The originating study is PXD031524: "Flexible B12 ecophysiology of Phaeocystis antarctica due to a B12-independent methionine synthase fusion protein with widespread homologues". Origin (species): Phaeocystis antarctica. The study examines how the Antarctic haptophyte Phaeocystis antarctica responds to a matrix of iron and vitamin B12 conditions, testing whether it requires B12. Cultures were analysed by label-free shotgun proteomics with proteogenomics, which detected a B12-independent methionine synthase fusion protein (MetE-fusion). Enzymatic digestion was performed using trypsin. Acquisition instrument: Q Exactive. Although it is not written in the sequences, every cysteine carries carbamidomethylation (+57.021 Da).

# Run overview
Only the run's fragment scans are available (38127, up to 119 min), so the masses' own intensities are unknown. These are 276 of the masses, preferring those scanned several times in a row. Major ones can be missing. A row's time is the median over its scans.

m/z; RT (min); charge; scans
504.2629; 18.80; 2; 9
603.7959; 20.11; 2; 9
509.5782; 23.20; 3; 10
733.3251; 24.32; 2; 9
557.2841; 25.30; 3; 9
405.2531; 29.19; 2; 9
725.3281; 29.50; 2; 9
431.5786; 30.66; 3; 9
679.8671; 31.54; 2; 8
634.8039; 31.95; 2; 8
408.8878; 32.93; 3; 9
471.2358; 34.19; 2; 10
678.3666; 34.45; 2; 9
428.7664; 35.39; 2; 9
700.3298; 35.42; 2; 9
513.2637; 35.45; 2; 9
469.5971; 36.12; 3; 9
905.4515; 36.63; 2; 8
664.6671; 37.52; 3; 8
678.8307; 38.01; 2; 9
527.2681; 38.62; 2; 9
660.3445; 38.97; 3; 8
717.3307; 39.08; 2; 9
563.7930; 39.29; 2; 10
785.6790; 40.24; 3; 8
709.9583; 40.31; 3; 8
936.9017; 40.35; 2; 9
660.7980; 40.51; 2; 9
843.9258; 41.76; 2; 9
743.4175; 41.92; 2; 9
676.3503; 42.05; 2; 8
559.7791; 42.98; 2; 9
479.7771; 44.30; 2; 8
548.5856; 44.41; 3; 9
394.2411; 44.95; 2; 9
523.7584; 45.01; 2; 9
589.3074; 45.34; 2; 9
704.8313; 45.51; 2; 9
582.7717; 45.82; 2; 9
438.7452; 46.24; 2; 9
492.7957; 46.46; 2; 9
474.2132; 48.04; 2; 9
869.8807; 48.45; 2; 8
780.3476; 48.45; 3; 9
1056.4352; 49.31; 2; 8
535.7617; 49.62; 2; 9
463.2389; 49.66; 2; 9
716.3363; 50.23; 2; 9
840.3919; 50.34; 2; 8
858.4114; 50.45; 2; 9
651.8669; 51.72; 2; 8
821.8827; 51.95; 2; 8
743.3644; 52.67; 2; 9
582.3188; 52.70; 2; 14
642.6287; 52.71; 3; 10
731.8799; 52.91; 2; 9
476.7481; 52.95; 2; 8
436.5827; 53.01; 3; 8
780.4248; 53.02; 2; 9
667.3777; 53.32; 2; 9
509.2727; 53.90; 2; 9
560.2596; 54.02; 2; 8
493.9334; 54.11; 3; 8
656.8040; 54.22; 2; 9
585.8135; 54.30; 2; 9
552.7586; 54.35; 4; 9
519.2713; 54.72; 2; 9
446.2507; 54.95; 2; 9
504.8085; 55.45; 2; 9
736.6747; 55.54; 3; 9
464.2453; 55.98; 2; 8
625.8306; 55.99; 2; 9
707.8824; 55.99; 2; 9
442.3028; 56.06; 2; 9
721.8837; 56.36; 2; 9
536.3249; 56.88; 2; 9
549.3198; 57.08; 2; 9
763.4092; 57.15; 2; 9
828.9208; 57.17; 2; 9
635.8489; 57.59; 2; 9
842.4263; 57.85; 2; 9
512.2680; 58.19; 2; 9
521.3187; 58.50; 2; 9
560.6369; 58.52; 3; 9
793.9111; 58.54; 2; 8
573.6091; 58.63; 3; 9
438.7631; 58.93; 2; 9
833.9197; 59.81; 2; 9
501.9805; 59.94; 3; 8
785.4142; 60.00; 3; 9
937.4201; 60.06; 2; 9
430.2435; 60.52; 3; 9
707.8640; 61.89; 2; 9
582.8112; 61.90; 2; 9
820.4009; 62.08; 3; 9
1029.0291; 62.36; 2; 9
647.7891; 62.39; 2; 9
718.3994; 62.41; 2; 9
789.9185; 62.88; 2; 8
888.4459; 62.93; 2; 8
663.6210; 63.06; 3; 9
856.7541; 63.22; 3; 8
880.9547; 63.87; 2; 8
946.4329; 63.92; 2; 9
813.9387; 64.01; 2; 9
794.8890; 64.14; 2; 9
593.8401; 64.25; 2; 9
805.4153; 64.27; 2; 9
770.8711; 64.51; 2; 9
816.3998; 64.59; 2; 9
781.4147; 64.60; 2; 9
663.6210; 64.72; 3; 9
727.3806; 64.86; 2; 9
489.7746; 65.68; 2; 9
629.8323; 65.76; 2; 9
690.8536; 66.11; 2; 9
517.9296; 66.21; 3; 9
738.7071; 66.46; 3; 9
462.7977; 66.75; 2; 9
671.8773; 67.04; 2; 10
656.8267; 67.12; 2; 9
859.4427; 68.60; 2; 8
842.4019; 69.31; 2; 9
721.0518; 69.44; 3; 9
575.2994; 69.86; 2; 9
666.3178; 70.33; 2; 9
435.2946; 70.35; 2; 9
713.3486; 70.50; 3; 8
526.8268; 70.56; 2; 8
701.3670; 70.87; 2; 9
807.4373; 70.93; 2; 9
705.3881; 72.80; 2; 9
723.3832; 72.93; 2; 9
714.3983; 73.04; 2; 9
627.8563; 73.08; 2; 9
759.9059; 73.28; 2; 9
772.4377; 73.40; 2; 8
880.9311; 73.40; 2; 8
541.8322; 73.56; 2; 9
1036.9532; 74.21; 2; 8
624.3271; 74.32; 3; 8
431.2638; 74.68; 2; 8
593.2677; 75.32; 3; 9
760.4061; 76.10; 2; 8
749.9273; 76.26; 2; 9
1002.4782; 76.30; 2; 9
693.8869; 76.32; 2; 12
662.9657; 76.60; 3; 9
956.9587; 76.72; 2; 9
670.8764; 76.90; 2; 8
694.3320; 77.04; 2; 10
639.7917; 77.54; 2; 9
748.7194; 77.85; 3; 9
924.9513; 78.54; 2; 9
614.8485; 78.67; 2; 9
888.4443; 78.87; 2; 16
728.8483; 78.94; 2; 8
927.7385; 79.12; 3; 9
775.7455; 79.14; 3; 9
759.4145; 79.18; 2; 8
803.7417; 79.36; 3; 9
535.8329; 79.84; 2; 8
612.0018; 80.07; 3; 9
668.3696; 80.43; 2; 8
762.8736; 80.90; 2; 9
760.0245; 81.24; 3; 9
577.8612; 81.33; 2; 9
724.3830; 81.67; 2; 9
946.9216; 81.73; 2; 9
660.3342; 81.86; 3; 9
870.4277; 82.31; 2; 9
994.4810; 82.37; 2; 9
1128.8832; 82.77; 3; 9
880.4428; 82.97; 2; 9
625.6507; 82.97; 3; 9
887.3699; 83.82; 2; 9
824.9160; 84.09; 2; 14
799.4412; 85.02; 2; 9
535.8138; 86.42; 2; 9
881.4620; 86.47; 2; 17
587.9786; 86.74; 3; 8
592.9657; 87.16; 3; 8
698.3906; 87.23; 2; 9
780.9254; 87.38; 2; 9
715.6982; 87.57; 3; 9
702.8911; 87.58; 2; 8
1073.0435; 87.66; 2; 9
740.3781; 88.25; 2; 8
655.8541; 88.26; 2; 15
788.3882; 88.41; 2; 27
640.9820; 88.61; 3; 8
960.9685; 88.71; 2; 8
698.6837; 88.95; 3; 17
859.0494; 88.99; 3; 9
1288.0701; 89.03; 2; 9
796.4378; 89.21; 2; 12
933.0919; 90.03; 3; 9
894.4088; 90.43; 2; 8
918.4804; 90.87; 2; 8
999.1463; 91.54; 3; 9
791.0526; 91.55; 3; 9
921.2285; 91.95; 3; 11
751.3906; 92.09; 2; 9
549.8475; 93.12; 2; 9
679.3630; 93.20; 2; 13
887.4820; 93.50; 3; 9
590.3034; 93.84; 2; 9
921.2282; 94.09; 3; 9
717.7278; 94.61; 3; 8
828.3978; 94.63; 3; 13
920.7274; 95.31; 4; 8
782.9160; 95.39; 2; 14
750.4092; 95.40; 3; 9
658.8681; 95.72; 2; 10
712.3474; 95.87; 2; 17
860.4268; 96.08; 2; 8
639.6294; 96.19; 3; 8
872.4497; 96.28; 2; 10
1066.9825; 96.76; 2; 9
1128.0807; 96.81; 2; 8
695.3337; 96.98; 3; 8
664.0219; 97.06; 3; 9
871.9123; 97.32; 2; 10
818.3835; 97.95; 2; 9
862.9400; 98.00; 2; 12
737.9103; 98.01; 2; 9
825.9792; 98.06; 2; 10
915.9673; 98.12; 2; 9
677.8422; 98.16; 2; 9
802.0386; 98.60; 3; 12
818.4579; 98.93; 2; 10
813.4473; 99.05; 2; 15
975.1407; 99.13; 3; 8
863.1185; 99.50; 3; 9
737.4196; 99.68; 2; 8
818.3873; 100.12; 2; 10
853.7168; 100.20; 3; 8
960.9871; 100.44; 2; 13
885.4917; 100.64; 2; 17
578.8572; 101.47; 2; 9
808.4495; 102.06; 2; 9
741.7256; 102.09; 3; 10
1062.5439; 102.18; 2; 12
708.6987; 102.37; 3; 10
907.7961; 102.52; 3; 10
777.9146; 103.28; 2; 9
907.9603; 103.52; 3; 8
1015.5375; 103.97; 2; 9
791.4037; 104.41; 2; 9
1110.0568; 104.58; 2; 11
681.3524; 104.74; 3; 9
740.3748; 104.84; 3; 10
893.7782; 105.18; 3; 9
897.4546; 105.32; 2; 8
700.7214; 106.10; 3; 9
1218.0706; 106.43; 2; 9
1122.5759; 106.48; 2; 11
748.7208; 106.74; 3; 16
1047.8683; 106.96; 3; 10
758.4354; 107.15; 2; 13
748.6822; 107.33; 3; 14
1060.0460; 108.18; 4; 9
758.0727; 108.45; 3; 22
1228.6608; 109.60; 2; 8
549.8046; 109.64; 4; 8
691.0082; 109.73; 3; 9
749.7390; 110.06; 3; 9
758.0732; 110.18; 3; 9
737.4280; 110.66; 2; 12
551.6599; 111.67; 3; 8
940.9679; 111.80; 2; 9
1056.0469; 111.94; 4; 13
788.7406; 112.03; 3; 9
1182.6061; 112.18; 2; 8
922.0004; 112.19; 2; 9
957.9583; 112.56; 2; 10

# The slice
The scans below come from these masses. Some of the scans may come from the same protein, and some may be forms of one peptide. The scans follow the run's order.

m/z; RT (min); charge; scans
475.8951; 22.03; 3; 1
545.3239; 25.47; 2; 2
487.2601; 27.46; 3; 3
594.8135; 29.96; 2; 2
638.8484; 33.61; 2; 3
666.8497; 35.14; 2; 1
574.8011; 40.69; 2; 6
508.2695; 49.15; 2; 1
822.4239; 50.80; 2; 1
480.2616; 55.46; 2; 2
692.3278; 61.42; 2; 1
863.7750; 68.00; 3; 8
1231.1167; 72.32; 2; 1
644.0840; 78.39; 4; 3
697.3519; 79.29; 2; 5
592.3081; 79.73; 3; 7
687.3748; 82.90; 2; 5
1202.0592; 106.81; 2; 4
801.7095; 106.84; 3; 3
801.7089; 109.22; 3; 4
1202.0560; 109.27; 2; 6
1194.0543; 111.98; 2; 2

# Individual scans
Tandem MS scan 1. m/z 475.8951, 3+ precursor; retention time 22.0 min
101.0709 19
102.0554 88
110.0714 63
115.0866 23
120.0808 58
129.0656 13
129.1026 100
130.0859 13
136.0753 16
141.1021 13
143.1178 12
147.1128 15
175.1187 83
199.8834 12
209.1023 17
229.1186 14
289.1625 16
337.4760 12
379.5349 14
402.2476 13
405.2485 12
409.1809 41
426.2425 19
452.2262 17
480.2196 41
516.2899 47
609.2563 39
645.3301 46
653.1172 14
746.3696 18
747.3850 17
Fragment ions: 102.0554 -> imm E, 175.1187 -> y1, 110.0714 -> imm H, 516.2899 -> y4, 645.3301 -> y5, 409.1809 -> b4, 480.2196 -> b5, 609.2563 -> b6, 746.3696 -> y6, 452.2262 -> a5, 209.1023 -> b2, 289.1625 -> y2, 402.2476 -> y3
Rank 1: HAEAAEATENLNR (confident, 99%)
From: Uncharacterized protein (PANT1444_LOCUS7247, A0A7S0EFA2)

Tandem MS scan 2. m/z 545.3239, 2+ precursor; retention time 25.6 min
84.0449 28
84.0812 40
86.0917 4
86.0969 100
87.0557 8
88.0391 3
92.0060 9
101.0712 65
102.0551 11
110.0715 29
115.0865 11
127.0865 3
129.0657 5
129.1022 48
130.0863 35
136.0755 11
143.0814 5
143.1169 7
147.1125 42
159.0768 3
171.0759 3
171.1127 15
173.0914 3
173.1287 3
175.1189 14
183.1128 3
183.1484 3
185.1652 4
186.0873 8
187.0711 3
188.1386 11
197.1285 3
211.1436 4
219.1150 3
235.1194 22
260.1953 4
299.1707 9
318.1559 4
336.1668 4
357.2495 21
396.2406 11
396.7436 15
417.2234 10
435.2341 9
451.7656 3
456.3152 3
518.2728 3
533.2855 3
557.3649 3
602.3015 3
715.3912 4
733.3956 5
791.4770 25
Fragment ions: 86.0969 -> imm L/I, 101.0712 -> imm Q, 129.1022 -> y1-H2O, 147.1125 -> y1, 84.0812 -> imm K-NH3, 130.0863 -> y1-NH3, 110.0715 -> imm H, 84.0449 -> imm Q-NH3, 791.4770 -> y7, 235.1194 -> PH internal, 357.2495 -> y3, 171.1127 -> b2, 396.2406 -> y7^2, 299.1707 -> b3, 435.2341 -> PHTV internal, 186.0873 -> GQ internal, 143.1169 -> a2, 733.3956 -> b7, 336.1668 -> PHT internal, 211.1436 -> PI internal, 715.3912 -> b7-H2O, 318.1559 -> PHT-H2O internal, 260.1953 -> y2, 197.1285 -> VP internal, 183.1484 -> PI-CO internal, 557.3649 -> y5, 533.2855 -> b5, 456.3152 -> y4
Rank 1: IGQPHTVPIK (confident, 99%)
From: Small ribosomal subunit protein uS5 (PANT1444_LOCUS16169, A0A7S0F1S5)

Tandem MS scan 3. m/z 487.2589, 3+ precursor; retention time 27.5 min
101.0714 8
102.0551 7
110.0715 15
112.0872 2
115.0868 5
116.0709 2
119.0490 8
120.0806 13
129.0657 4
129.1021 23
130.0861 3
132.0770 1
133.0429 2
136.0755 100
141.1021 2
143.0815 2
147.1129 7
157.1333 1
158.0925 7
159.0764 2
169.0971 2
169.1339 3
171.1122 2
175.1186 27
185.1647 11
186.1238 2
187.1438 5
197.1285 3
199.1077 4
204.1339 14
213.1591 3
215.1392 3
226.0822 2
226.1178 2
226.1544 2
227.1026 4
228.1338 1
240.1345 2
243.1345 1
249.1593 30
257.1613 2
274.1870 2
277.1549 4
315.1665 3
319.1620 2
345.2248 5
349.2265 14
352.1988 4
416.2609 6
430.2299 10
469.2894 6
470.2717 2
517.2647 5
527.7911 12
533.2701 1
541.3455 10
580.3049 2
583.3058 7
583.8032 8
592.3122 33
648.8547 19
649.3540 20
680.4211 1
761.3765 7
Fragment ions: 136.0755 -> imm Y, 592.3122 -> y10^2, 249.1593 -> a2, 175.1186 -> y1, 649.3540 -> y11^2+i, 648.8547 -> y11^2, 349.2265 -> y6^2, 527.7911 -> y9^2, 541.3455 -> y5, 101.0714 -> imm Q, 583.8032 -> y10-NH3^2, 583.3058 -> y10-H2O^2, 158.0925 -> y1-NH3, 102.0551 -> imm E, 345.2248 -> y3, 277.1549 -> b2, 352.1988 -> y9^3, 215.1392 -> LE-CO internal, 169.1339 -> PV-CO internal, 197.1285 -> PV internal, 112.0872 -> imm R-NH3, 274.1870 -> y2, 171.1122 -> VA internal, 257.1613 -> y2-NH3, 243.1345 -> LE internal, 680.4211 -> y6-NH3
Rank 1: YLENQDRPVAVR (confident, 99%)
From: Pyruvate phosphate dikinase AMP/ATP-binding domain-containing protein (PANT1444_LOCUS2469, A0A7S0E0W9)

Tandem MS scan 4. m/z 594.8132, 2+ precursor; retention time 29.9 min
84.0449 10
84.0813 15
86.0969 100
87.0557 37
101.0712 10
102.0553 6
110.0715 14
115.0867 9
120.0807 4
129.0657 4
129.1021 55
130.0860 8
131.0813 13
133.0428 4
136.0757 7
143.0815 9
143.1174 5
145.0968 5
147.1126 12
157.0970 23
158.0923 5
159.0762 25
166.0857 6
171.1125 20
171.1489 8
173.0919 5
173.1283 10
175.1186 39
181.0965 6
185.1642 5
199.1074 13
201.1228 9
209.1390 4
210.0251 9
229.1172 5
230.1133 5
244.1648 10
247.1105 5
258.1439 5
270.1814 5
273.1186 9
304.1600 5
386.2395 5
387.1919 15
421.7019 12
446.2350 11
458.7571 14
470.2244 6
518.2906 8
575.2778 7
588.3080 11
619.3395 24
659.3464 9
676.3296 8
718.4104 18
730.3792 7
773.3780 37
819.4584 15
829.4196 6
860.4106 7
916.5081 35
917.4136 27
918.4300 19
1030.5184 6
Fragment ions: 86.0969 -> imm L/I, 129.1021 -> a2, 175.1186 -> y1, 773.3780 -> y7, 157.0970 -> b2, 387.1919 -> y7^2, 421.7019 -> y8-H2O^2, 446.2350 -> y4, 84.0449 -> imm E-H2O, 676.3296 -> y6, 860.4106 -> y8, 575.2778 -> y5, 102.0553 -> imm E, 1030.5184 -> y10, 470.2244 -> PTEAA internal, 258.1439 -> LGS internal, 270.1814 -> b3, 304.1600 -> y2, 158.0923 -> y1-NH3
Rank 1: GVLGSPTEAAER picked at isotope +2 (confident, 99%)
From: PsbP C-terminal domain-containing protein (PANT1444_LOCUS13015, A0A7S0EVK0)

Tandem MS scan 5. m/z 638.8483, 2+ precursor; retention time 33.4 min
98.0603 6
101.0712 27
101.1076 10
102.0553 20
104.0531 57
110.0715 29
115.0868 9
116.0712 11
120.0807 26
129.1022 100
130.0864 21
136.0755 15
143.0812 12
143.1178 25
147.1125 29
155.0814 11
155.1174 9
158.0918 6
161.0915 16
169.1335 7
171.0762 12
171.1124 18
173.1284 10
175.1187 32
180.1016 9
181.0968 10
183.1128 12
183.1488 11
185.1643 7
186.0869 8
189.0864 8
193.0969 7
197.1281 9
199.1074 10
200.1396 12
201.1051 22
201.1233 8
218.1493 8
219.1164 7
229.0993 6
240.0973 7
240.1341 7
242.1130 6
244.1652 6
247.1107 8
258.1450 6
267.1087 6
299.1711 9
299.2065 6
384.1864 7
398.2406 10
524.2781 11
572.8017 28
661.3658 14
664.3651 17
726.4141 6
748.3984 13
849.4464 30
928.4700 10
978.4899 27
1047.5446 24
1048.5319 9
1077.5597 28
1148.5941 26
Fragment ions: 175.1187 -> y1, 849.4464 -> y7, 1077.5597 -> y9, 978.4899 -> y8, 120.0807 -> imm F, 1148.5941 -> y10, 102.0553 -> imm E, 661.3658 -> y5, 748.3984 -> y6, 183.1128 -> b2-NH3, 200.1396 -> b2, 101.1076 -> a1, 158.0918 -> y1-NH3, 299.2065 -> b3
Rank 1: KAVETSPFIER (confident, 99%)
From: Histidine kinase/HSP90-like ATPase domain-containing protein (PANT1444_LOCUS2762, A0A6T7NR60)

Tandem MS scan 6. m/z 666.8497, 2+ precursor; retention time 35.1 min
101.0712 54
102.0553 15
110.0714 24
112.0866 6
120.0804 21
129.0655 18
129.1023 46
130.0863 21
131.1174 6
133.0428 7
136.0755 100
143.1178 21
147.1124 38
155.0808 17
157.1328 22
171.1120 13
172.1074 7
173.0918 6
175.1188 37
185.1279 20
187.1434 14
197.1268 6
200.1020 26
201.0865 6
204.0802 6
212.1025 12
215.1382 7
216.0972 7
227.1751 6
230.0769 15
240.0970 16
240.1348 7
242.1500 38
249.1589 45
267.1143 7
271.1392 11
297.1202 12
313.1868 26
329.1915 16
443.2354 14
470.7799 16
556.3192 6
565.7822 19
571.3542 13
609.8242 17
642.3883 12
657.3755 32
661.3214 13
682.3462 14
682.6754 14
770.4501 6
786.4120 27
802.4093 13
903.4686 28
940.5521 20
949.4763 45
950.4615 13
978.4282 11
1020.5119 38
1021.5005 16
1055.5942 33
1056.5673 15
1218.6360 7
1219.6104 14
Fragment ions: 136.0755 -> imm Y, 101.0712 -> imm Q, 949.4763 -> y8, 1020.5119 -> y9, 175.1188 -> y1, 657.3755 -> y6, 786.4120 -> y7, 313.1868 -> b3, 157.1328 -> a2, 185.1279 -> b2, 565.7822 -> y10-H2O^2, 329.1915 -> y3, 102.0553 -> imm E, 1219.6104 -> y11, 443.2354 -> y4, 271.1392 -> AQA internal, 112.0866 -> imm R-NH3, 556.3192 -> y5
Rank 1: IAQAYETLNGPR (confident, 99%)
From: J domain-containing protein (PANT1444_LOCUS12632, A0A7S0HSL1)

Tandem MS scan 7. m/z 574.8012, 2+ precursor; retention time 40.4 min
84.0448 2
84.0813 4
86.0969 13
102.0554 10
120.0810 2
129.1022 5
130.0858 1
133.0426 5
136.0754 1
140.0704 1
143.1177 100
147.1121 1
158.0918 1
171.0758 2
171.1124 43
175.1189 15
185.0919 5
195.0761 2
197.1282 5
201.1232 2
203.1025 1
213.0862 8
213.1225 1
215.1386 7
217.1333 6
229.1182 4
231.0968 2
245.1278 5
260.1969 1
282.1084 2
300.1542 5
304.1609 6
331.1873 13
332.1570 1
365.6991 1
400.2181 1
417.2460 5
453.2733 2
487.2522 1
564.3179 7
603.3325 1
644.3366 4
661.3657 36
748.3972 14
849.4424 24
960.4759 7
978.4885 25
Against scan 5, this peptide measures about 128.09 Da lighter. Recurring here: that scan's y1, y5, y6, y7 and y8. Moved by the same mass: scan 5's b3 to 171.1124 (b2 here).
Fragment ions: 143.1177 -> a2, 171.1124 -> b2, 661.3657 -> y5, 978.4885 -> y8, 849.4424 -> y7, 175.1189 -> y1, 748.3972 -> y6, 86.0969 -> imm L/I, 331.1873 -> y5^2, 102.0554 -> imm E, 213.0862 -> ET-H2O internal, 564.3179 -> y4, 960.4759 -> y8-H2O, 304.1609 -> y2, 217.1333 -> PF-CO internal, 300.1542 -> b3, 185.0919 -> SP internal, 417.2460 -> y3, 245.1278 -> PF internal, 644.3366 -> y5-NH3, 229.1182 -> VE internal, 84.0448 -> imm E-H2O, 201.1232 -> VE-CO internal, 231.0968 -> ET internal, 120.0810 -> imm F, 203.1025 -> ET-CO internal, 487.2522 -> PFIE internal, 365.6991 -> y6-H2O^2, 400.2181 -> y3-NH3, 332.1570 -> SPF internal, 158.0918 -> y1-NH3
Rank 1: AVETSPFIER (confident, 99%)
From: Histidine kinase/HSP90-like ATPase domain-containing protein (PANT1444_LOCUS2762, A0A6T7NR60)

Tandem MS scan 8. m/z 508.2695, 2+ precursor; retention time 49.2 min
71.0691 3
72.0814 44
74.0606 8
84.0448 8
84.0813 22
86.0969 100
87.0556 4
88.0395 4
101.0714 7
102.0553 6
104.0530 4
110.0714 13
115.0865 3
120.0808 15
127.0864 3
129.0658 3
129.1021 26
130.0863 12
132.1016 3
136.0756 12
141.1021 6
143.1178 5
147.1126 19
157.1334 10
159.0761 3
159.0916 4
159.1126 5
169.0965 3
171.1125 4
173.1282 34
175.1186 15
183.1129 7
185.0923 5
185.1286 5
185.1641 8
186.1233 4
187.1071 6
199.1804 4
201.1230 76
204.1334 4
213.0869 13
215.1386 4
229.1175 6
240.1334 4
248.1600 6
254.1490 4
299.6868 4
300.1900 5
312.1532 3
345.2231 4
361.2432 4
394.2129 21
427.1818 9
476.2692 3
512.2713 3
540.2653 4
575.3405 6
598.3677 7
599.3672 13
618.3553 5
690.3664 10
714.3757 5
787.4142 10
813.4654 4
Fragment ions: 86.0969 -> imm L/I, 201.1230 -> a2, 72.0814 -> imm V, 129.1021 -> y1-H2O, 84.0813 -> imm K-NH3, 394.2129 -> y7^2, 147.1126 -> y1, 213.0869 -> PD internal, 130.0863 -> y1-NH3, 787.4142 -> y7, 690.3664 -> y6, 427.1818 -> PDVD internal, 74.0606 -> imm T, 229.1175 -> b2, 248.1600 -> y2, 575.3405 -> y5, 185.0923 -> PD-CO internal, 88.0395 -> a1, 361.2432 -> y3, 540.2653 -> b5, 215.1386 -> LT internal, 476.2692 -> y4, 512.2713 -> a5, 312.1532 -> PDV internal
Rank 1: DLPDVDLTK (confident, 99%)
From: phosphoglucomutase (alpha-D-glucose-1,6-bisphosphate-dependent) (PANT1444_LOCUS11962, A0A7S0EQS2)

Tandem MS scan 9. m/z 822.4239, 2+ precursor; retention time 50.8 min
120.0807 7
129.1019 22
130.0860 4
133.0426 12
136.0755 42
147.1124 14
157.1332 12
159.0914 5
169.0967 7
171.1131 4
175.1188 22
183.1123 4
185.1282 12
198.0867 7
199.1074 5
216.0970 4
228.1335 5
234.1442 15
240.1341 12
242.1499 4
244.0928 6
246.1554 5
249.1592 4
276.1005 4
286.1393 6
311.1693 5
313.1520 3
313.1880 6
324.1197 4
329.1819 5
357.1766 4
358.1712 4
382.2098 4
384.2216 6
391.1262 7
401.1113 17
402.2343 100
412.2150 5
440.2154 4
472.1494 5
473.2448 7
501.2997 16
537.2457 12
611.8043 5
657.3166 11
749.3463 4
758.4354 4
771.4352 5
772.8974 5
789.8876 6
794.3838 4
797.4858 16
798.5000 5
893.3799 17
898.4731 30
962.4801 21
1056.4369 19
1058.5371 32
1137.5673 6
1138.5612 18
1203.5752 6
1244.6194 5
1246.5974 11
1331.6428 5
Fragment ions: 402.2343 -> y4, 1058.5371 -> y11, 129.1019 -> y1-H2O, 501.2997 -> y5, 234.1442 -> y2, 147.1124 -> y1, 185.1282 -> b2, 157.1332 -> a2, 657.3166 -> y13-H2O^2, 313.1880 -> b3, 384.2216 -> y4-H2O, 329.1819 -> LQS internal, 771.4352 -> y8, 311.1693 -> LQS-H2O internal, 1244.6194 -> y12, 1331.6428 -> y13, 159.0914 -> imm W, 130.0860 -> y1-NH3, 358.1712 -> SGNV internal, 382.2098 -> b4-H2O
Rank 1: ALQSWAESGNVVPASK (confident, 99%)
From: Uncharacterized AAA domain-containing protein ycf46 (ycf46, G9FI47)

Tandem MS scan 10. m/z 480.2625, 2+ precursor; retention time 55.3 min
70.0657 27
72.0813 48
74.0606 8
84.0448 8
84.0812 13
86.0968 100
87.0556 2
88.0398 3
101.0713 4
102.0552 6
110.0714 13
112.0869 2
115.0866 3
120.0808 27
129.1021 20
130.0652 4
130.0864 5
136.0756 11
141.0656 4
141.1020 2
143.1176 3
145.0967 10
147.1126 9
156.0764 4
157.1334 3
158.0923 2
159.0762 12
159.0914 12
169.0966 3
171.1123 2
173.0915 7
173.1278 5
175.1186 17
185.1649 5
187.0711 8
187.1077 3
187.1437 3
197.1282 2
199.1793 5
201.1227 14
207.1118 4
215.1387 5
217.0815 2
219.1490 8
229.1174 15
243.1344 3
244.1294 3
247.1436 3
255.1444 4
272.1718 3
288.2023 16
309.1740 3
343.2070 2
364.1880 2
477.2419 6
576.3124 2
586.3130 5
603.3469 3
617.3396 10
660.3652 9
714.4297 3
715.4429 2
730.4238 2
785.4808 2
Fragment ions: 86.0968 -> imm L/I, 175.1186 -> y1, 288.2023 -> y2, 159.0762 -> a2, 660.3652 -> y6, 187.0711 -> b2, 586.3130 -> y5-NH3, 603.3469 -> y5, 88.0398 -> a1, 112.0869 -> imm R-NH3, 158.0923 -> y1-NH3
Rank 1: DALGSLDIR (confident, 99%)
From: glycylpeptide N-tetradecanoyltransferase (PANT1444_LOCUS13242, A0A7S0HSS9)

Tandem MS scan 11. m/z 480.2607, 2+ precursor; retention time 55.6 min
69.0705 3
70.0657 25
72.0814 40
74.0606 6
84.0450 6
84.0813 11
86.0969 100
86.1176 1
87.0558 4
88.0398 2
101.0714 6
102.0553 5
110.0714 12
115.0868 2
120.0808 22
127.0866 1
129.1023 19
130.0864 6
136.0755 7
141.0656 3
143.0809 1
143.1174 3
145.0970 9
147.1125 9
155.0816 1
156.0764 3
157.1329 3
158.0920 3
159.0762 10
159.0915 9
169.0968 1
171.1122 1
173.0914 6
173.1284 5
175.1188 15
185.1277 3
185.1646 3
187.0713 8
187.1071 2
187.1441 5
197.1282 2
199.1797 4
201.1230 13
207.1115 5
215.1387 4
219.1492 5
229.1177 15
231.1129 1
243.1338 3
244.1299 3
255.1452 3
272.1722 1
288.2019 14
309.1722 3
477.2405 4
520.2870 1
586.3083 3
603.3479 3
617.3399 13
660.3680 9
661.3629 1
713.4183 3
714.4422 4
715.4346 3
The same precursor as scan 10 and at about the same time. Shared peaks include scan 10's b2, y1, y2, y5 and y6.
Fragment ions: 86.0969 -> imm L/I, 175.1188 -> y1, 288.2019 -> y2, 159.0762 -> a2, 660.3680 -> y6, 187.0713 -> b2, 158.0920 -> y1-NH3, 603.3479 -> y5, 88.0398 -> a1
Rank 1: DALGSLDIR (confident, 98%)
From: glycylpeptide N-tetradecanoyltransferase (PANT1444_LOCUS13242, A0A7S0HSS9)

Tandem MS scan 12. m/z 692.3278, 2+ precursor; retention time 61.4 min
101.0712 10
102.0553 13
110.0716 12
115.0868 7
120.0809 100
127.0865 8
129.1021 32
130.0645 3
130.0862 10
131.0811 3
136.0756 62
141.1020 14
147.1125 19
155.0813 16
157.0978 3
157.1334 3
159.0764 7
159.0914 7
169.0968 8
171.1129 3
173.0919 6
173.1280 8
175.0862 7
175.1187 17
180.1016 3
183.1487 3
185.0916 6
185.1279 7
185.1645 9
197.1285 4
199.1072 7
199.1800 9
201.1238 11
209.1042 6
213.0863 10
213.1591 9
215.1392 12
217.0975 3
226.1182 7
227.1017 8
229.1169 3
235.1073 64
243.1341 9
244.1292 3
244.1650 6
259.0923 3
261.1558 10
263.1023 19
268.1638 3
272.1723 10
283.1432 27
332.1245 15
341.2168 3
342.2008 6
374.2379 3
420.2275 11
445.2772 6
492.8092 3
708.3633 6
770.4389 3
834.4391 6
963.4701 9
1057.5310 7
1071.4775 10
Fragment ions: 120.0809 -> imm F, 235.1073 -> a2, 129.1021 -> y1-H2O, 147.1125 -> y1, 263.1023 -> b2, 332.1245 -> b3-H2O, 102.0553 -> imm E, 130.0862 -> y1-NH3, 261.1558 -> y2, 963.4701 -> y8, 445.2772 -> y4, 834.4391 -> y7, 374.2379 -> y3, 770.4389 -> y7-CH4SO, 244.1292 -> y2-NH3
Rank 1: DFSAEELM(+15.99)ALNK (confident, 99%)
From: 1-deoxy-D-xylulose 5-phosphate reductoisomerase, apicoplastic (PANT1444_LOCUS19173, A0A7S0I114)

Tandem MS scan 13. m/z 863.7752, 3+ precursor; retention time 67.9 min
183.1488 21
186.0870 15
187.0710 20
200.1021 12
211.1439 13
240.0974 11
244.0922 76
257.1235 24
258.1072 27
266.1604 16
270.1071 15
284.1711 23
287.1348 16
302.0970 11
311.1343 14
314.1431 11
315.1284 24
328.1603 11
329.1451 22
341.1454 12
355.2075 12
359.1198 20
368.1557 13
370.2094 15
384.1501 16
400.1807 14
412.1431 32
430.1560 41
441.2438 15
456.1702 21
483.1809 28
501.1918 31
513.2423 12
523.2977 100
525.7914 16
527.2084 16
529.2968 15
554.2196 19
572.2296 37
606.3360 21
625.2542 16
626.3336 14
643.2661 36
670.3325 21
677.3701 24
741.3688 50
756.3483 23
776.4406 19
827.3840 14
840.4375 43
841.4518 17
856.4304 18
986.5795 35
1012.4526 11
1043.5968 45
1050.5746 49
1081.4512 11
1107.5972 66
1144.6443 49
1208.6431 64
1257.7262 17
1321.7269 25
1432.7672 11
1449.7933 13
Fragment ions: 523.2977 -> y5, 244.0922 -> b3, 1107.5972 -> y11, 1208.6431 -> y12, 741.3688 -> y7, 1050.5746 -> y10, 1144.6443 -> y12-CH4SO, 1043.5968 -> y11-CH4SO, 840.4375 -> y8, 430.1560 -> b5, 572.2296 -> b7, 643.2661 -> b8, 986.5795 -> y10-CH4SO, 412.1431 -> b5-H2O, 501.1918 -> b6, 483.1809 -> b6-H2O, 258.1072 -> ADA internal, 1321.7269 -> y13, 315.1284 -> b4, 677.3701 -> y7-CH4SO, 257.1235 -> QQ internal, 284.1711 -> y2, 756.3483 -> b9, 329.1451 -> ADAA internal, 670.3325 -> y6, 183.1488 -> PI-CO internal, 606.3360 -> y6-CH4SO, 187.0710 -> DA internal, 359.1198 -> GDAD internal, 776.4406 -> y8-CH4SO, 554.2196 -> b7-H2O, 1257.7262 -> y13-CH4SO, 266.1604 -> y2-H2O, 625.2542 -> b8-H2O, 287.1348 -> a4, 525.7914 -> y10^2, 186.0870 -> AN internal, 441.2438 -> AQQL internal, 370.2094 -> QQL internal, 827.3840 -> b10, 1449.7933 -> y14, 211.1439 -> PI internal, 200.1021 -> AQ internal, 355.2075 -> y3, 314.1431 -> NAQ internal, 1432.7672 -> y14-NH3, 328.1603 -> AQQ internal, 302.0970 -> DAD internal
Rank 1: AGDADAAALANAQQLTGPIVAM(+15.99)PAAHK (confident, 99%)
From: 60S ribosomal protein L13 (PANT1444_LOCUS20532, A0A7S0I4P0)

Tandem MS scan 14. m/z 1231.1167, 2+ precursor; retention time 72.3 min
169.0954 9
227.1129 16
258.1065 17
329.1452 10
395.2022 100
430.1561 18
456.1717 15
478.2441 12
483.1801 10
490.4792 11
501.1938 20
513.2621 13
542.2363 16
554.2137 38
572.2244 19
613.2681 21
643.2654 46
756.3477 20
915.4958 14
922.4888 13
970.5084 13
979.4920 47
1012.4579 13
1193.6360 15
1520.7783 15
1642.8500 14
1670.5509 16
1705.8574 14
Against scan 13, the neutral mass is about 128.08 Da lighter. Recurring here: scan 13's b5, b6, b7, b8 and b9. Moved by the same mass: scan 13's y5 to 395.2022 (y4 here), y6 to 542.2363 (y5 here), y10 to 922.4888 (y9 here), y11 to 979.4920 (y10 here), y13 to 1193.6360 (y12 here).
Fragment ions: 395.2022 -> y4, 979.4920 -> y10, 643.2654 -> b8, 554.2137 -> b7-H2O, 613.2681 -> y6, 756.3477 -> b9, 501.1938 -> b6, 572.2244 -> b7, 430.1561 -> b5, 258.1065 -> ADA internal, 542.2363 -> y5, 227.1129 -> y2, 1520.7783 -> y15, 1193.6360 -> y12, 1705.8574 -> y17, 915.4958 -> y10-CH4SO, 922.4888 -> y9, 1012.4579 -> b12, 483.1801 -> b6-H2O, 329.1452 -> ADAA internal, 169.0954 -> PA internal
Rank 1: AGDADAAALANAQQLTGPIVAM(+15.99)PAAH (confident, 99%)
From: 60S ribosomal protein L13 (PANT1444_LOCUS20532, A0A7S0I4P0)

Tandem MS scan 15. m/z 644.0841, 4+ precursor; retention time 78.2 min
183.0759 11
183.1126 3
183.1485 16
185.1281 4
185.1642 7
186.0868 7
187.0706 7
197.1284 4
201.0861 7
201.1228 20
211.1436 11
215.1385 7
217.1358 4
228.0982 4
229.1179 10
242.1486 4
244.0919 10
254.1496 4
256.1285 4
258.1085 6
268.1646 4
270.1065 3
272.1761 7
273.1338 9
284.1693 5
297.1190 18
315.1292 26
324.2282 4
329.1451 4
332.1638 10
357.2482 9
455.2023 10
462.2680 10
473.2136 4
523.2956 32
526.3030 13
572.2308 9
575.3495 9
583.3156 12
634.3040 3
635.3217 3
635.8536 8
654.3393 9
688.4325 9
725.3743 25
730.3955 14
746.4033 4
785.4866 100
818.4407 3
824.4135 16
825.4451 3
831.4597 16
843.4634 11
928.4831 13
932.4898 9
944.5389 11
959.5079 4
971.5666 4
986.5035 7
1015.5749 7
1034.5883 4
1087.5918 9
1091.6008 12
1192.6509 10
Relative to scan 13, the neutral mass is about 16.00 Da lighter. Recurring here: scan 13's b3, b4, b7, y2 and y5. Shifted by that mass: scan 13's y6 to 654.3393, y7 to 725.3743, y10 to 1034.5883, y11 to 1091.6008, y12 to 1192.6509.
Fragment ions: 523.2956 -> y5, 315.1292 -> b4, 725.3743 -> y7, 297.1190 -> b4-H2O, 583.3156 -> y24^4, 1091.6008 -> y11, 1192.6509 -> y12, 244.0919 -> b3, 572.2308 -> b7, 654.3393 -> y6, 258.1085 -> ADA internal, 284.1693 -> y2, 268.1646 -> GPI internal, 256.1285 -> TGP internal, 329.1451 -> ADAA internal, 1034.5883 -> y10
Rank 1: AGDADAAALANAQQLTGPIVAMPAAHK (fairly confident, 90%)
From: 60S ribosomal protein L13 (PANT1444_LOCUS20532, A0A7S0I4P0)

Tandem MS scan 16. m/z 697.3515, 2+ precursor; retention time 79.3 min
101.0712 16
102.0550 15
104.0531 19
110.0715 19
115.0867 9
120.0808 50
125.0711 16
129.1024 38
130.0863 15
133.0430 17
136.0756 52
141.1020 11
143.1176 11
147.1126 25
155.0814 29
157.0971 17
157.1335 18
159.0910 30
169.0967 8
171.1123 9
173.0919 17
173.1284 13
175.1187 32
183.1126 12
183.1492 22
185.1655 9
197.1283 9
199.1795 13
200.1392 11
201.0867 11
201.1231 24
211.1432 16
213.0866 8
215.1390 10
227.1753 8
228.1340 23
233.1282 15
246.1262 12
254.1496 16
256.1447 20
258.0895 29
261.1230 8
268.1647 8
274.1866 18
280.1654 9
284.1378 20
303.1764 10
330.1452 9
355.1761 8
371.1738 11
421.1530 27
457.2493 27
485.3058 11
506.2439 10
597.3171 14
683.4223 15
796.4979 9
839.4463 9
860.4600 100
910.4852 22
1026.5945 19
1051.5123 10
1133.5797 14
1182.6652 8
Fragment ions: 860.4600 -> y8, 136.0756 -> imm Y, 120.0808 -> imm F, 175.1187 -> y1, 421.1530 -> b3, 133.0430 -> imm C(cam), 233.1282 -> a2, 102.0550 -> imm E, 1133.5797 -> y10, 371.1738 -> PCI internal, 303.1764 -> y3, 261.1230 -> b2
Rank 1: YPCIPLAFEAGR (fairly confident, 90%)
From: 1-deoxy-D-xylulose 5-phosphate reductoisomerase, apicoplastic (PANT1444_LOCUS19173, A0A7S0I114)

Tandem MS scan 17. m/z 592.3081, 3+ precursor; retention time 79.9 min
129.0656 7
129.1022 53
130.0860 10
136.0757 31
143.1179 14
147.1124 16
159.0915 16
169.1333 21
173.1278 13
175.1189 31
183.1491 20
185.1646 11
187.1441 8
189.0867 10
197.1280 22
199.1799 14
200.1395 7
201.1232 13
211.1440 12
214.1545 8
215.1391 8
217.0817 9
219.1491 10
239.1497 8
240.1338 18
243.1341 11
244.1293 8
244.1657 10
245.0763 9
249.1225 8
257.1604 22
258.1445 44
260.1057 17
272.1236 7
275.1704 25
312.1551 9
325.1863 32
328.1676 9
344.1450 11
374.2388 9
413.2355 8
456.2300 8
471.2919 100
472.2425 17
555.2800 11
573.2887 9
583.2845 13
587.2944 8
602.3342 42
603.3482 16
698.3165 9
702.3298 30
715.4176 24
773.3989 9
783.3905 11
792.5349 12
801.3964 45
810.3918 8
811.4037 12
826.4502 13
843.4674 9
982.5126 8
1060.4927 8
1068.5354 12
Fragment ions: 471.2919 -> y4, 129.1022 -> y1-H2O, 801.3964 -> b7, 258.1445 -> y2-NH3, 602.3342 -> y5, 325.1863 -> PVQ internal, 702.3298 -> b6, 275.1704 -> y2, 715.4176 -> y6, 257.1604 -> y2-H2O, 197.1280 -> PV internal, 169.1333 -> PV-CO internal, 472.2425 -> KDEV internal, 260.1057 -> MQ internal, 147.1124 -> y1, 826.4502 -> y7-NH3, 555.2800 -> b5-H2O, 344.1450 -> DEV internal, 783.3905 -> b7-H2O, 189.0867 -> a2, 130.0860 -> y1-NH3, 217.0817 -> b2, 843.4674 -> y7, 312.1551 -> b3-H2O, 328.1676 -> MPV internal, 573.2887 -> b5, 374.2388 -> y3, 773.3989 -> a7, 245.0763 -> DE internal, 215.1391 -> TI internal, 587.2944 -> b10^2, 1060.4927 -> b9, 244.1293 -> KD internal, 187.1441 -> TI-CO internal, 456.2300 -> MPVQ internal
Rank 1: DTIKDEVMQIMPVQK (confident, 99%)
From: Small ribosomal subunit protein uS5 (PANT1444_LOCUS16169, A0A7S0F1S5)

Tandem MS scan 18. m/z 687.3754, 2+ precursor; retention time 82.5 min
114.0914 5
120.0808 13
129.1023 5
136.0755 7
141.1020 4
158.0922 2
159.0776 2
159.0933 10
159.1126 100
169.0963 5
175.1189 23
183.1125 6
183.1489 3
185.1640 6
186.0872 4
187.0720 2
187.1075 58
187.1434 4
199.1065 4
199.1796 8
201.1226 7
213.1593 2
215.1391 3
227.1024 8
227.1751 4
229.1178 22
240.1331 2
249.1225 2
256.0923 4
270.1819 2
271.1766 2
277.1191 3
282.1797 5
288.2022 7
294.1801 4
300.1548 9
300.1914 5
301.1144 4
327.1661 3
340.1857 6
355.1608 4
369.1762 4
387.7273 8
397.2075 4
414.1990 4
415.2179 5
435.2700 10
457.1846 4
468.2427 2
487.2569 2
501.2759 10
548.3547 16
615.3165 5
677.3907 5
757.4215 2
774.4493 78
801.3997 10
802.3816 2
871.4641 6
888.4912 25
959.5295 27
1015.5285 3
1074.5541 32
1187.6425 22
Fragment ions: 159.1126 -> a2, 774.4493 -> y6, 187.1075 -> b2, 1074.5541 -> y9, 959.5295 -> y8, 888.4912 -> y7, 175.1189 -> y1, 1187.6425 -> y10, 229.1178 -> LD internal, 548.3547 -> y4, 120.0808 -> imm F, 435.2700 -> y3, 300.1548 -> LDA internal, 387.7273 -> y6^2, 227.1024 -> PE internal, 201.1226 -> LD-CO internal, 288.2022 -> y2, 185.1640 -> VL-CO internal, 340.1857 -> PEL internal, 871.4641 -> y7-NH3, 415.2179 -> b4, 169.0963 -> b2-H2O, 282.1797 -> b3-H2O, 300.1914 -> b3, 677.3907 -> y5, 301.1144 -> DAN internal, 397.2075 -> b4-H2O, 414.1990 -> LDAN internal, 186.0872 -> AN internal, 199.1065 -> PE-CO internal, 159.0776 -> DA-CO internal, 158.0922 -> y1-NH3, 468.2427 -> b5-H2O, 757.4215 -> y6-NH3, 271.1766 -> y2-NH3, 213.1593 -> VL internal, 487.2569 -> PELF internal, 187.0720 -> DA internal
Rank 1: SVLDANPELFIR (confident, 99%)
From: Histidine kinase/HSP90-like ATPase domain-containing protein (PANT1444_LOCUS2762, A0A6T7NR60)

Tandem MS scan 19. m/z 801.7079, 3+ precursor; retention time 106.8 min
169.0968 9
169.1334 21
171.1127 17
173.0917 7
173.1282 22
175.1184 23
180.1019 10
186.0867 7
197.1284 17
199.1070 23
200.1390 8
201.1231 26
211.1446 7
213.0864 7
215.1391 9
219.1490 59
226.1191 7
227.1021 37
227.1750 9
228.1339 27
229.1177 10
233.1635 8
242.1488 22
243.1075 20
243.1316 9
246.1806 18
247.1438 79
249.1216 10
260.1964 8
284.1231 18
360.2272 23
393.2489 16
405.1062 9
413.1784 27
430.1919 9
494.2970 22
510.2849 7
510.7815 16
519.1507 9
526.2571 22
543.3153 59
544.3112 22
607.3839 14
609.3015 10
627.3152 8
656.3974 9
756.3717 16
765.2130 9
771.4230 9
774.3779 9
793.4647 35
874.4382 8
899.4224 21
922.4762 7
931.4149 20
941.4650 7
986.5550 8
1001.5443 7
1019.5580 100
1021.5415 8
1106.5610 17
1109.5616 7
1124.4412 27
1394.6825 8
Fragment ions: 1019.5580 -> y8, 247.1438 -> b2, 219.1490 -> a2, 793.4647 -> y6, 413.1784 -> PEW internal, 1124.4412 -> b9, 360.2272 -> b3, 494.2970 -> y4, 899.4224 -> y14^2, 246.1806 -> y2, 197.1284 -> y3^2, 393.2489 -> y3, 607.3839 -> y5, 405.1062 -> CED internal, 774.3779 -> PEWLTF internal, 519.1507 -> DNCE internal, 1394.6825 -> y11, 627.3152 -> PEWLT internal, 510.2849 -> y8^2, 1001.5443 -> y8-H2O
Rank 1: VFIMDNCEDLM(+15.99)PEWLTFVK (confident, 98%)
From: Histidine kinase/HSP90-like ATPase domain-containing protein (PANT1444_LOCUS2762, A0A6T7NR60)

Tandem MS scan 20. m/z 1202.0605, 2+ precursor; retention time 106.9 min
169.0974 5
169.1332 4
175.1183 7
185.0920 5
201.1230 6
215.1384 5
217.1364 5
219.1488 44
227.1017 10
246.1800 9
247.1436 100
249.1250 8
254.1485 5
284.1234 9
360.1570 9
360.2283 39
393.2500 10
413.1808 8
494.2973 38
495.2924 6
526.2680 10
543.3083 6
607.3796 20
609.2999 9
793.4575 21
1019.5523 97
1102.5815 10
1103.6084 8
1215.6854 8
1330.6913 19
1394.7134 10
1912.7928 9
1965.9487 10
The same neutral mass as scan 19, in a different charge state and at about the same time. The peaks in common include scan 19's b3, y2, y3, y4, y5, y6, y8 and y11.
Fragment ions: 247.1436 -> b2, 1019.5523 -> y8, 219.1488 -> a2, 360.2283 -> b3, 494.2973 -> y4, 793.4575 -> y6, 607.3796 -> y5, 1394.7134 -> y11, 393.2500 -> y3, 526.2680 -> PEWL internal, 227.1017 -> PE internal, 246.1800 -> y2, 360.1570 -> IMD internal, 413.1808 -> PEW internal, 249.1250 -> TF internal, 215.1384 -> LT internal
Rank 1: VFIMDNCEDLM(+15.99)PEWLTFVK (fairly confident, 95%)
From: Histidine kinase/HSP90-like ATPase domain-containing protein (PANT1444_LOCUS2762, A0A6T7NR60)

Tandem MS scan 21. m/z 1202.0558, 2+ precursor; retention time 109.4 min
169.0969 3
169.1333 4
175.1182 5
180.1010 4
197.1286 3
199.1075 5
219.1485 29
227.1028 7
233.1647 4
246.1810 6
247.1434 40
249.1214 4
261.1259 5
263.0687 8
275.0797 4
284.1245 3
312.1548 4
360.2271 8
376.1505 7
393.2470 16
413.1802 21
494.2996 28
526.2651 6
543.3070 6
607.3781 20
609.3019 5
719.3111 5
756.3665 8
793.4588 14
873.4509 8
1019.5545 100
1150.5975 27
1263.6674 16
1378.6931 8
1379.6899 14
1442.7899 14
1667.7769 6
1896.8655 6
Same neutral mass as scan 19, in a different charge state, but 3 min later. A modification may sit on another residue here, which would move the fragments between the two sites. The peaks in common include scan 19's b2, b3, y2, y3, y4, y5, y6 and y8.
Fragment ions: 1019.5545 -> y8, 247.1434 -> b2, 219.1485 -> a2, 494.2996 -> y4, 1150.5975 -> y9, 413.1802 -> PEW internal, 607.3781 -> y5, 1263.6674 -> y10, 393.2470 -> y3, 793.4588 -> y6, 360.2271 -> b3, 263.0687 -> M(+15.99)D internal, 1378.6931 -> y11, 227.1028 -> PE internal, 376.1505 -> IM(+15.99)D internal, 1896.8655 -> y15, 1667.7769 -> y13, 526.2651 -> PEWL internal, 246.1810 -> y2, 261.1259 -> IM(+15.99) internal, 199.1075 -> PE-CO internal, 719.3111 -> b6-NH3, 275.0797 -> NC internal, 249.1214 -> TF internal
Rank 1: VFIM(+15.99)DNCEDLMPEWLTFVK (confident, 99%)
From: Histidine kinase/HSP90-like ATPase domain-containing protein (PANT1444_LOCUS2762, A0A6T7NR60)

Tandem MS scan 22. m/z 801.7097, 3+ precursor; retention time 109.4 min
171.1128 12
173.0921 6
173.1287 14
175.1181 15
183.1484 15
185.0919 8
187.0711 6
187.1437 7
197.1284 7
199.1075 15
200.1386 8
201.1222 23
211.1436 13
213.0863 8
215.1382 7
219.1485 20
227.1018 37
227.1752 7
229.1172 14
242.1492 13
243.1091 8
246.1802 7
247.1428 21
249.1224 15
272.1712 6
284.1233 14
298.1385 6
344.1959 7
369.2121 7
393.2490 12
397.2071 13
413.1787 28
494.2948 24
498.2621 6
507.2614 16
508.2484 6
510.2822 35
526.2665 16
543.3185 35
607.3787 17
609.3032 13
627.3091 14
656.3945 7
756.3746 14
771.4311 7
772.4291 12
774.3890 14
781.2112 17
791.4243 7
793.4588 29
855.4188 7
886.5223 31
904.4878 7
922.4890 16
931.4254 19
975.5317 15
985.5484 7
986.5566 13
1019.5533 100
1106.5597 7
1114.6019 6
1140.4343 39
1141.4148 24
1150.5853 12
Same neutral mass as scan 20, in a different charge state, but 3 min later. A modification may sit on another residue here, which would move the fragments between the two sites. Shared peaks include that scan's b2, y2, y3, y4, y5, y6 and y8.
Fragment ions: 1019.5533 -> y8, 1140.4343 -> b9, 510.2822 -> y8^2, 793.4588 -> y6, 413.1787 -> PEW internal, 494.2948 -> y4, 247.1428 -> b2, 219.1485 -> a2, 607.3787 -> y5, 526.2665 -> PEWL internal, 507.2614 -> b4, 922.4890 -> y7, 627.3091 -> PEWLT internal, 393.2490 -> y3, 1150.5853 -> y9, 904.4878 -> y7-H2O, 197.1284 -> y3^2, 246.1802 -> y2
Rank 1: VFIM(+15.99)DNCEDLMPEWLTFVK (confident, 99%)
From: Histidine kinase/HSP90-like ATPase domain-containing protein (PANT1444_LOCUS2762, A0A6T7NR60)

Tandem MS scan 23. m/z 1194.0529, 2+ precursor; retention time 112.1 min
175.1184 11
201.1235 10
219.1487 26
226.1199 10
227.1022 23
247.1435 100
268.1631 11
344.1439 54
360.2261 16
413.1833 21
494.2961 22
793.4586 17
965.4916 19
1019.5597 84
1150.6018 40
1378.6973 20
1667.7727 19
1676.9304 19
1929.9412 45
Against scan 21, this peptide measures about 16.01 Da lighter. Shared peaks include scan 21's b2, b3, y4, y6, y8, y9, y11 and y13.
Fragment ions: 247.1435 -> b2, 1019.5597 -> y8, 1150.6018 -> y9, 219.1487 -> a2, 227.1022 -> PE internal, 494.2961 -> y4, 413.1833 -> PEW internal, 1378.6973 -> y11, 1667.7727 -> y13, 793.4586 -> y6, 360.2261 -> b3
Rank 1: VFIMDNCEDLMPEWLTFVK (fairly confident, 90%)
From: Histidine kinase/HSP90-like ATPase domain-containing protein (PANT1444_LOCUS2762, A0A6T7NR60)

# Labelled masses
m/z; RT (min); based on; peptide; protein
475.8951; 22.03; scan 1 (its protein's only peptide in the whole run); HAEAAEATENLNR; Uncharacterized protein (A0A7S0EFA2) (rests on one peptide)
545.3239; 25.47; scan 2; IGQPHTVPIK; Small ribosomal subunit protein uS5 (A0A7S0F1S5)
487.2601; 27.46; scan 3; YLENQDRPVAVR; Pyruvate phosphate dikinase AMP/ATP-binding domain-containing protein (A0A7S0E0W9)
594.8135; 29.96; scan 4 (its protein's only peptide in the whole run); GVLGSPTEAAER picked at isotope +2; PsbP C-terminal domain-containing protein (A0A7S0EVK0) (rests on one peptide)
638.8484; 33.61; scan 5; KAVETSPFIER; Histidine kinase/HSP90-like ATPase domain-containing protein (A0A6T7NR60)
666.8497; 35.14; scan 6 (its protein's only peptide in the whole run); IAQAYETLNGPR; J domain-containing protein (A0A7S0HSL1) (rests on one peptide)
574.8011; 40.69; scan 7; AVETSPFIER; Histidine kinase/HSP90-like ATPase domain-containing protein (A0A6T7NR60)
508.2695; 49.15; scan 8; DLPDVDLTK; phosphoglucomutase (alpha-D-glucose-1,6-bisphosphate-dependent) (A0A7S0EQS2)
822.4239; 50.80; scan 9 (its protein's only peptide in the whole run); ALQSWAESGNVVPASK; ycf46 (rests on one peptide)
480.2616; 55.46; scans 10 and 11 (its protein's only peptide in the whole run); DALGSLDIR; glycylpeptide N-tetradecanoyltransferase (A0A7S0HSS9) (rests on one peptide)
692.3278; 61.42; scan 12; DFSAEELM(+15.99)ALNK; 1-deoxy-D-xylulose 5-phosphate reductoisomerase, apicoplastic (A0A7S0I114)
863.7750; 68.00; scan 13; AGDADAAALANAQQLTGPIVAM(+15.99)PAAHK; 60S ribosomal protein L13 (A0A7S0I4P0)
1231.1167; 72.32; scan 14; AGDADAAALANAQQLTGPIVAM(+15.99)PAAH; 60S ribosomal protein L13 (A0A7S0I4P0)
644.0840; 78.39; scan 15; AGDADAAALANAQQLTGPIVAMPAAHK; 60S ribosomal protein L13 (A0A7S0I4P0)
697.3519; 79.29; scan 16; YPCIPLAFEAGR; 1-deoxy-D-xylulose 5-phosphate reductoisomerase, apicoplastic (A0A7S0I114)
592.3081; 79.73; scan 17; DTIKDEVMQIMPVQK; Small ribosomal subunit protein uS5 (A0A7S0F1S5)
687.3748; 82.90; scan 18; SVLDANPELFIR; Histidine kinase/HSP90-like ATPase domain-containing protein (A0A6T7NR60)
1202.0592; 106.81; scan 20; VFIMDNCEDLM(+15.99)PEWLTFVK; Histidine kinase/HSP90-like ATPase domain-containing protein (A0A6T7NR60)
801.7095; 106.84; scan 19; VFIMDNCEDLM(+15.99)PEWLTFVK; Histidine kinase/HSP90-like ATPase domain-containing protein (A0A6T7NR60)
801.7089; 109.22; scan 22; VFIM(+15.99)DNCEDLMPEWLTFVK; Histidine kinase/HSP90-like ATPase domain-containing protein (A0A6T7NR60)
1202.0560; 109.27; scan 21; VFIM(+15.99)DNCEDLMPEWLTFVK; Histidine kinase/HSP90-like ATPase domain-containing protein (A0A6T7NR60)
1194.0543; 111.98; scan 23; VFIMDNCEDLMPEWLTFVK; Histidine kinase/HSP90-like ATPase domain-containing protein (A0A6T7NR60)

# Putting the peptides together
- Scans 2 and 17: 2 peptides of Small ribosomal subunit protein uS5 (PANT1444_LOCUS16169, A0A7S0F1S5). These scans cover residues 78-92 and 152-161 of its 269 residues.
- Scans 5, 7, 18, 19, 20, 21, 22 and 23: 4 peptides of Histidine kinase/HSP90-like ATPase domain-containing protein (PANT1444_LOCUS2762, A0A6T7NR60). These scans cover residues 56-67, 348-366 and 480-490 of its 707 residues.
- Scans 12 and 16: 2 peptides of 1-deoxy-D-xylulose 5-phosphate reductoisomerase, apicoplastic (PANT1444_LOCUS19173, A0A7S0I114). These scans cover residues 384-395 and 519-530 of its 609 residues.
- Scans 13, 14 and 15: 2 peptides of 60S ribosomal protein L13 (PANT1444_LOCUS20532, A0A7S0I4P0). These scans cover residues 150-176 of its 220 residues.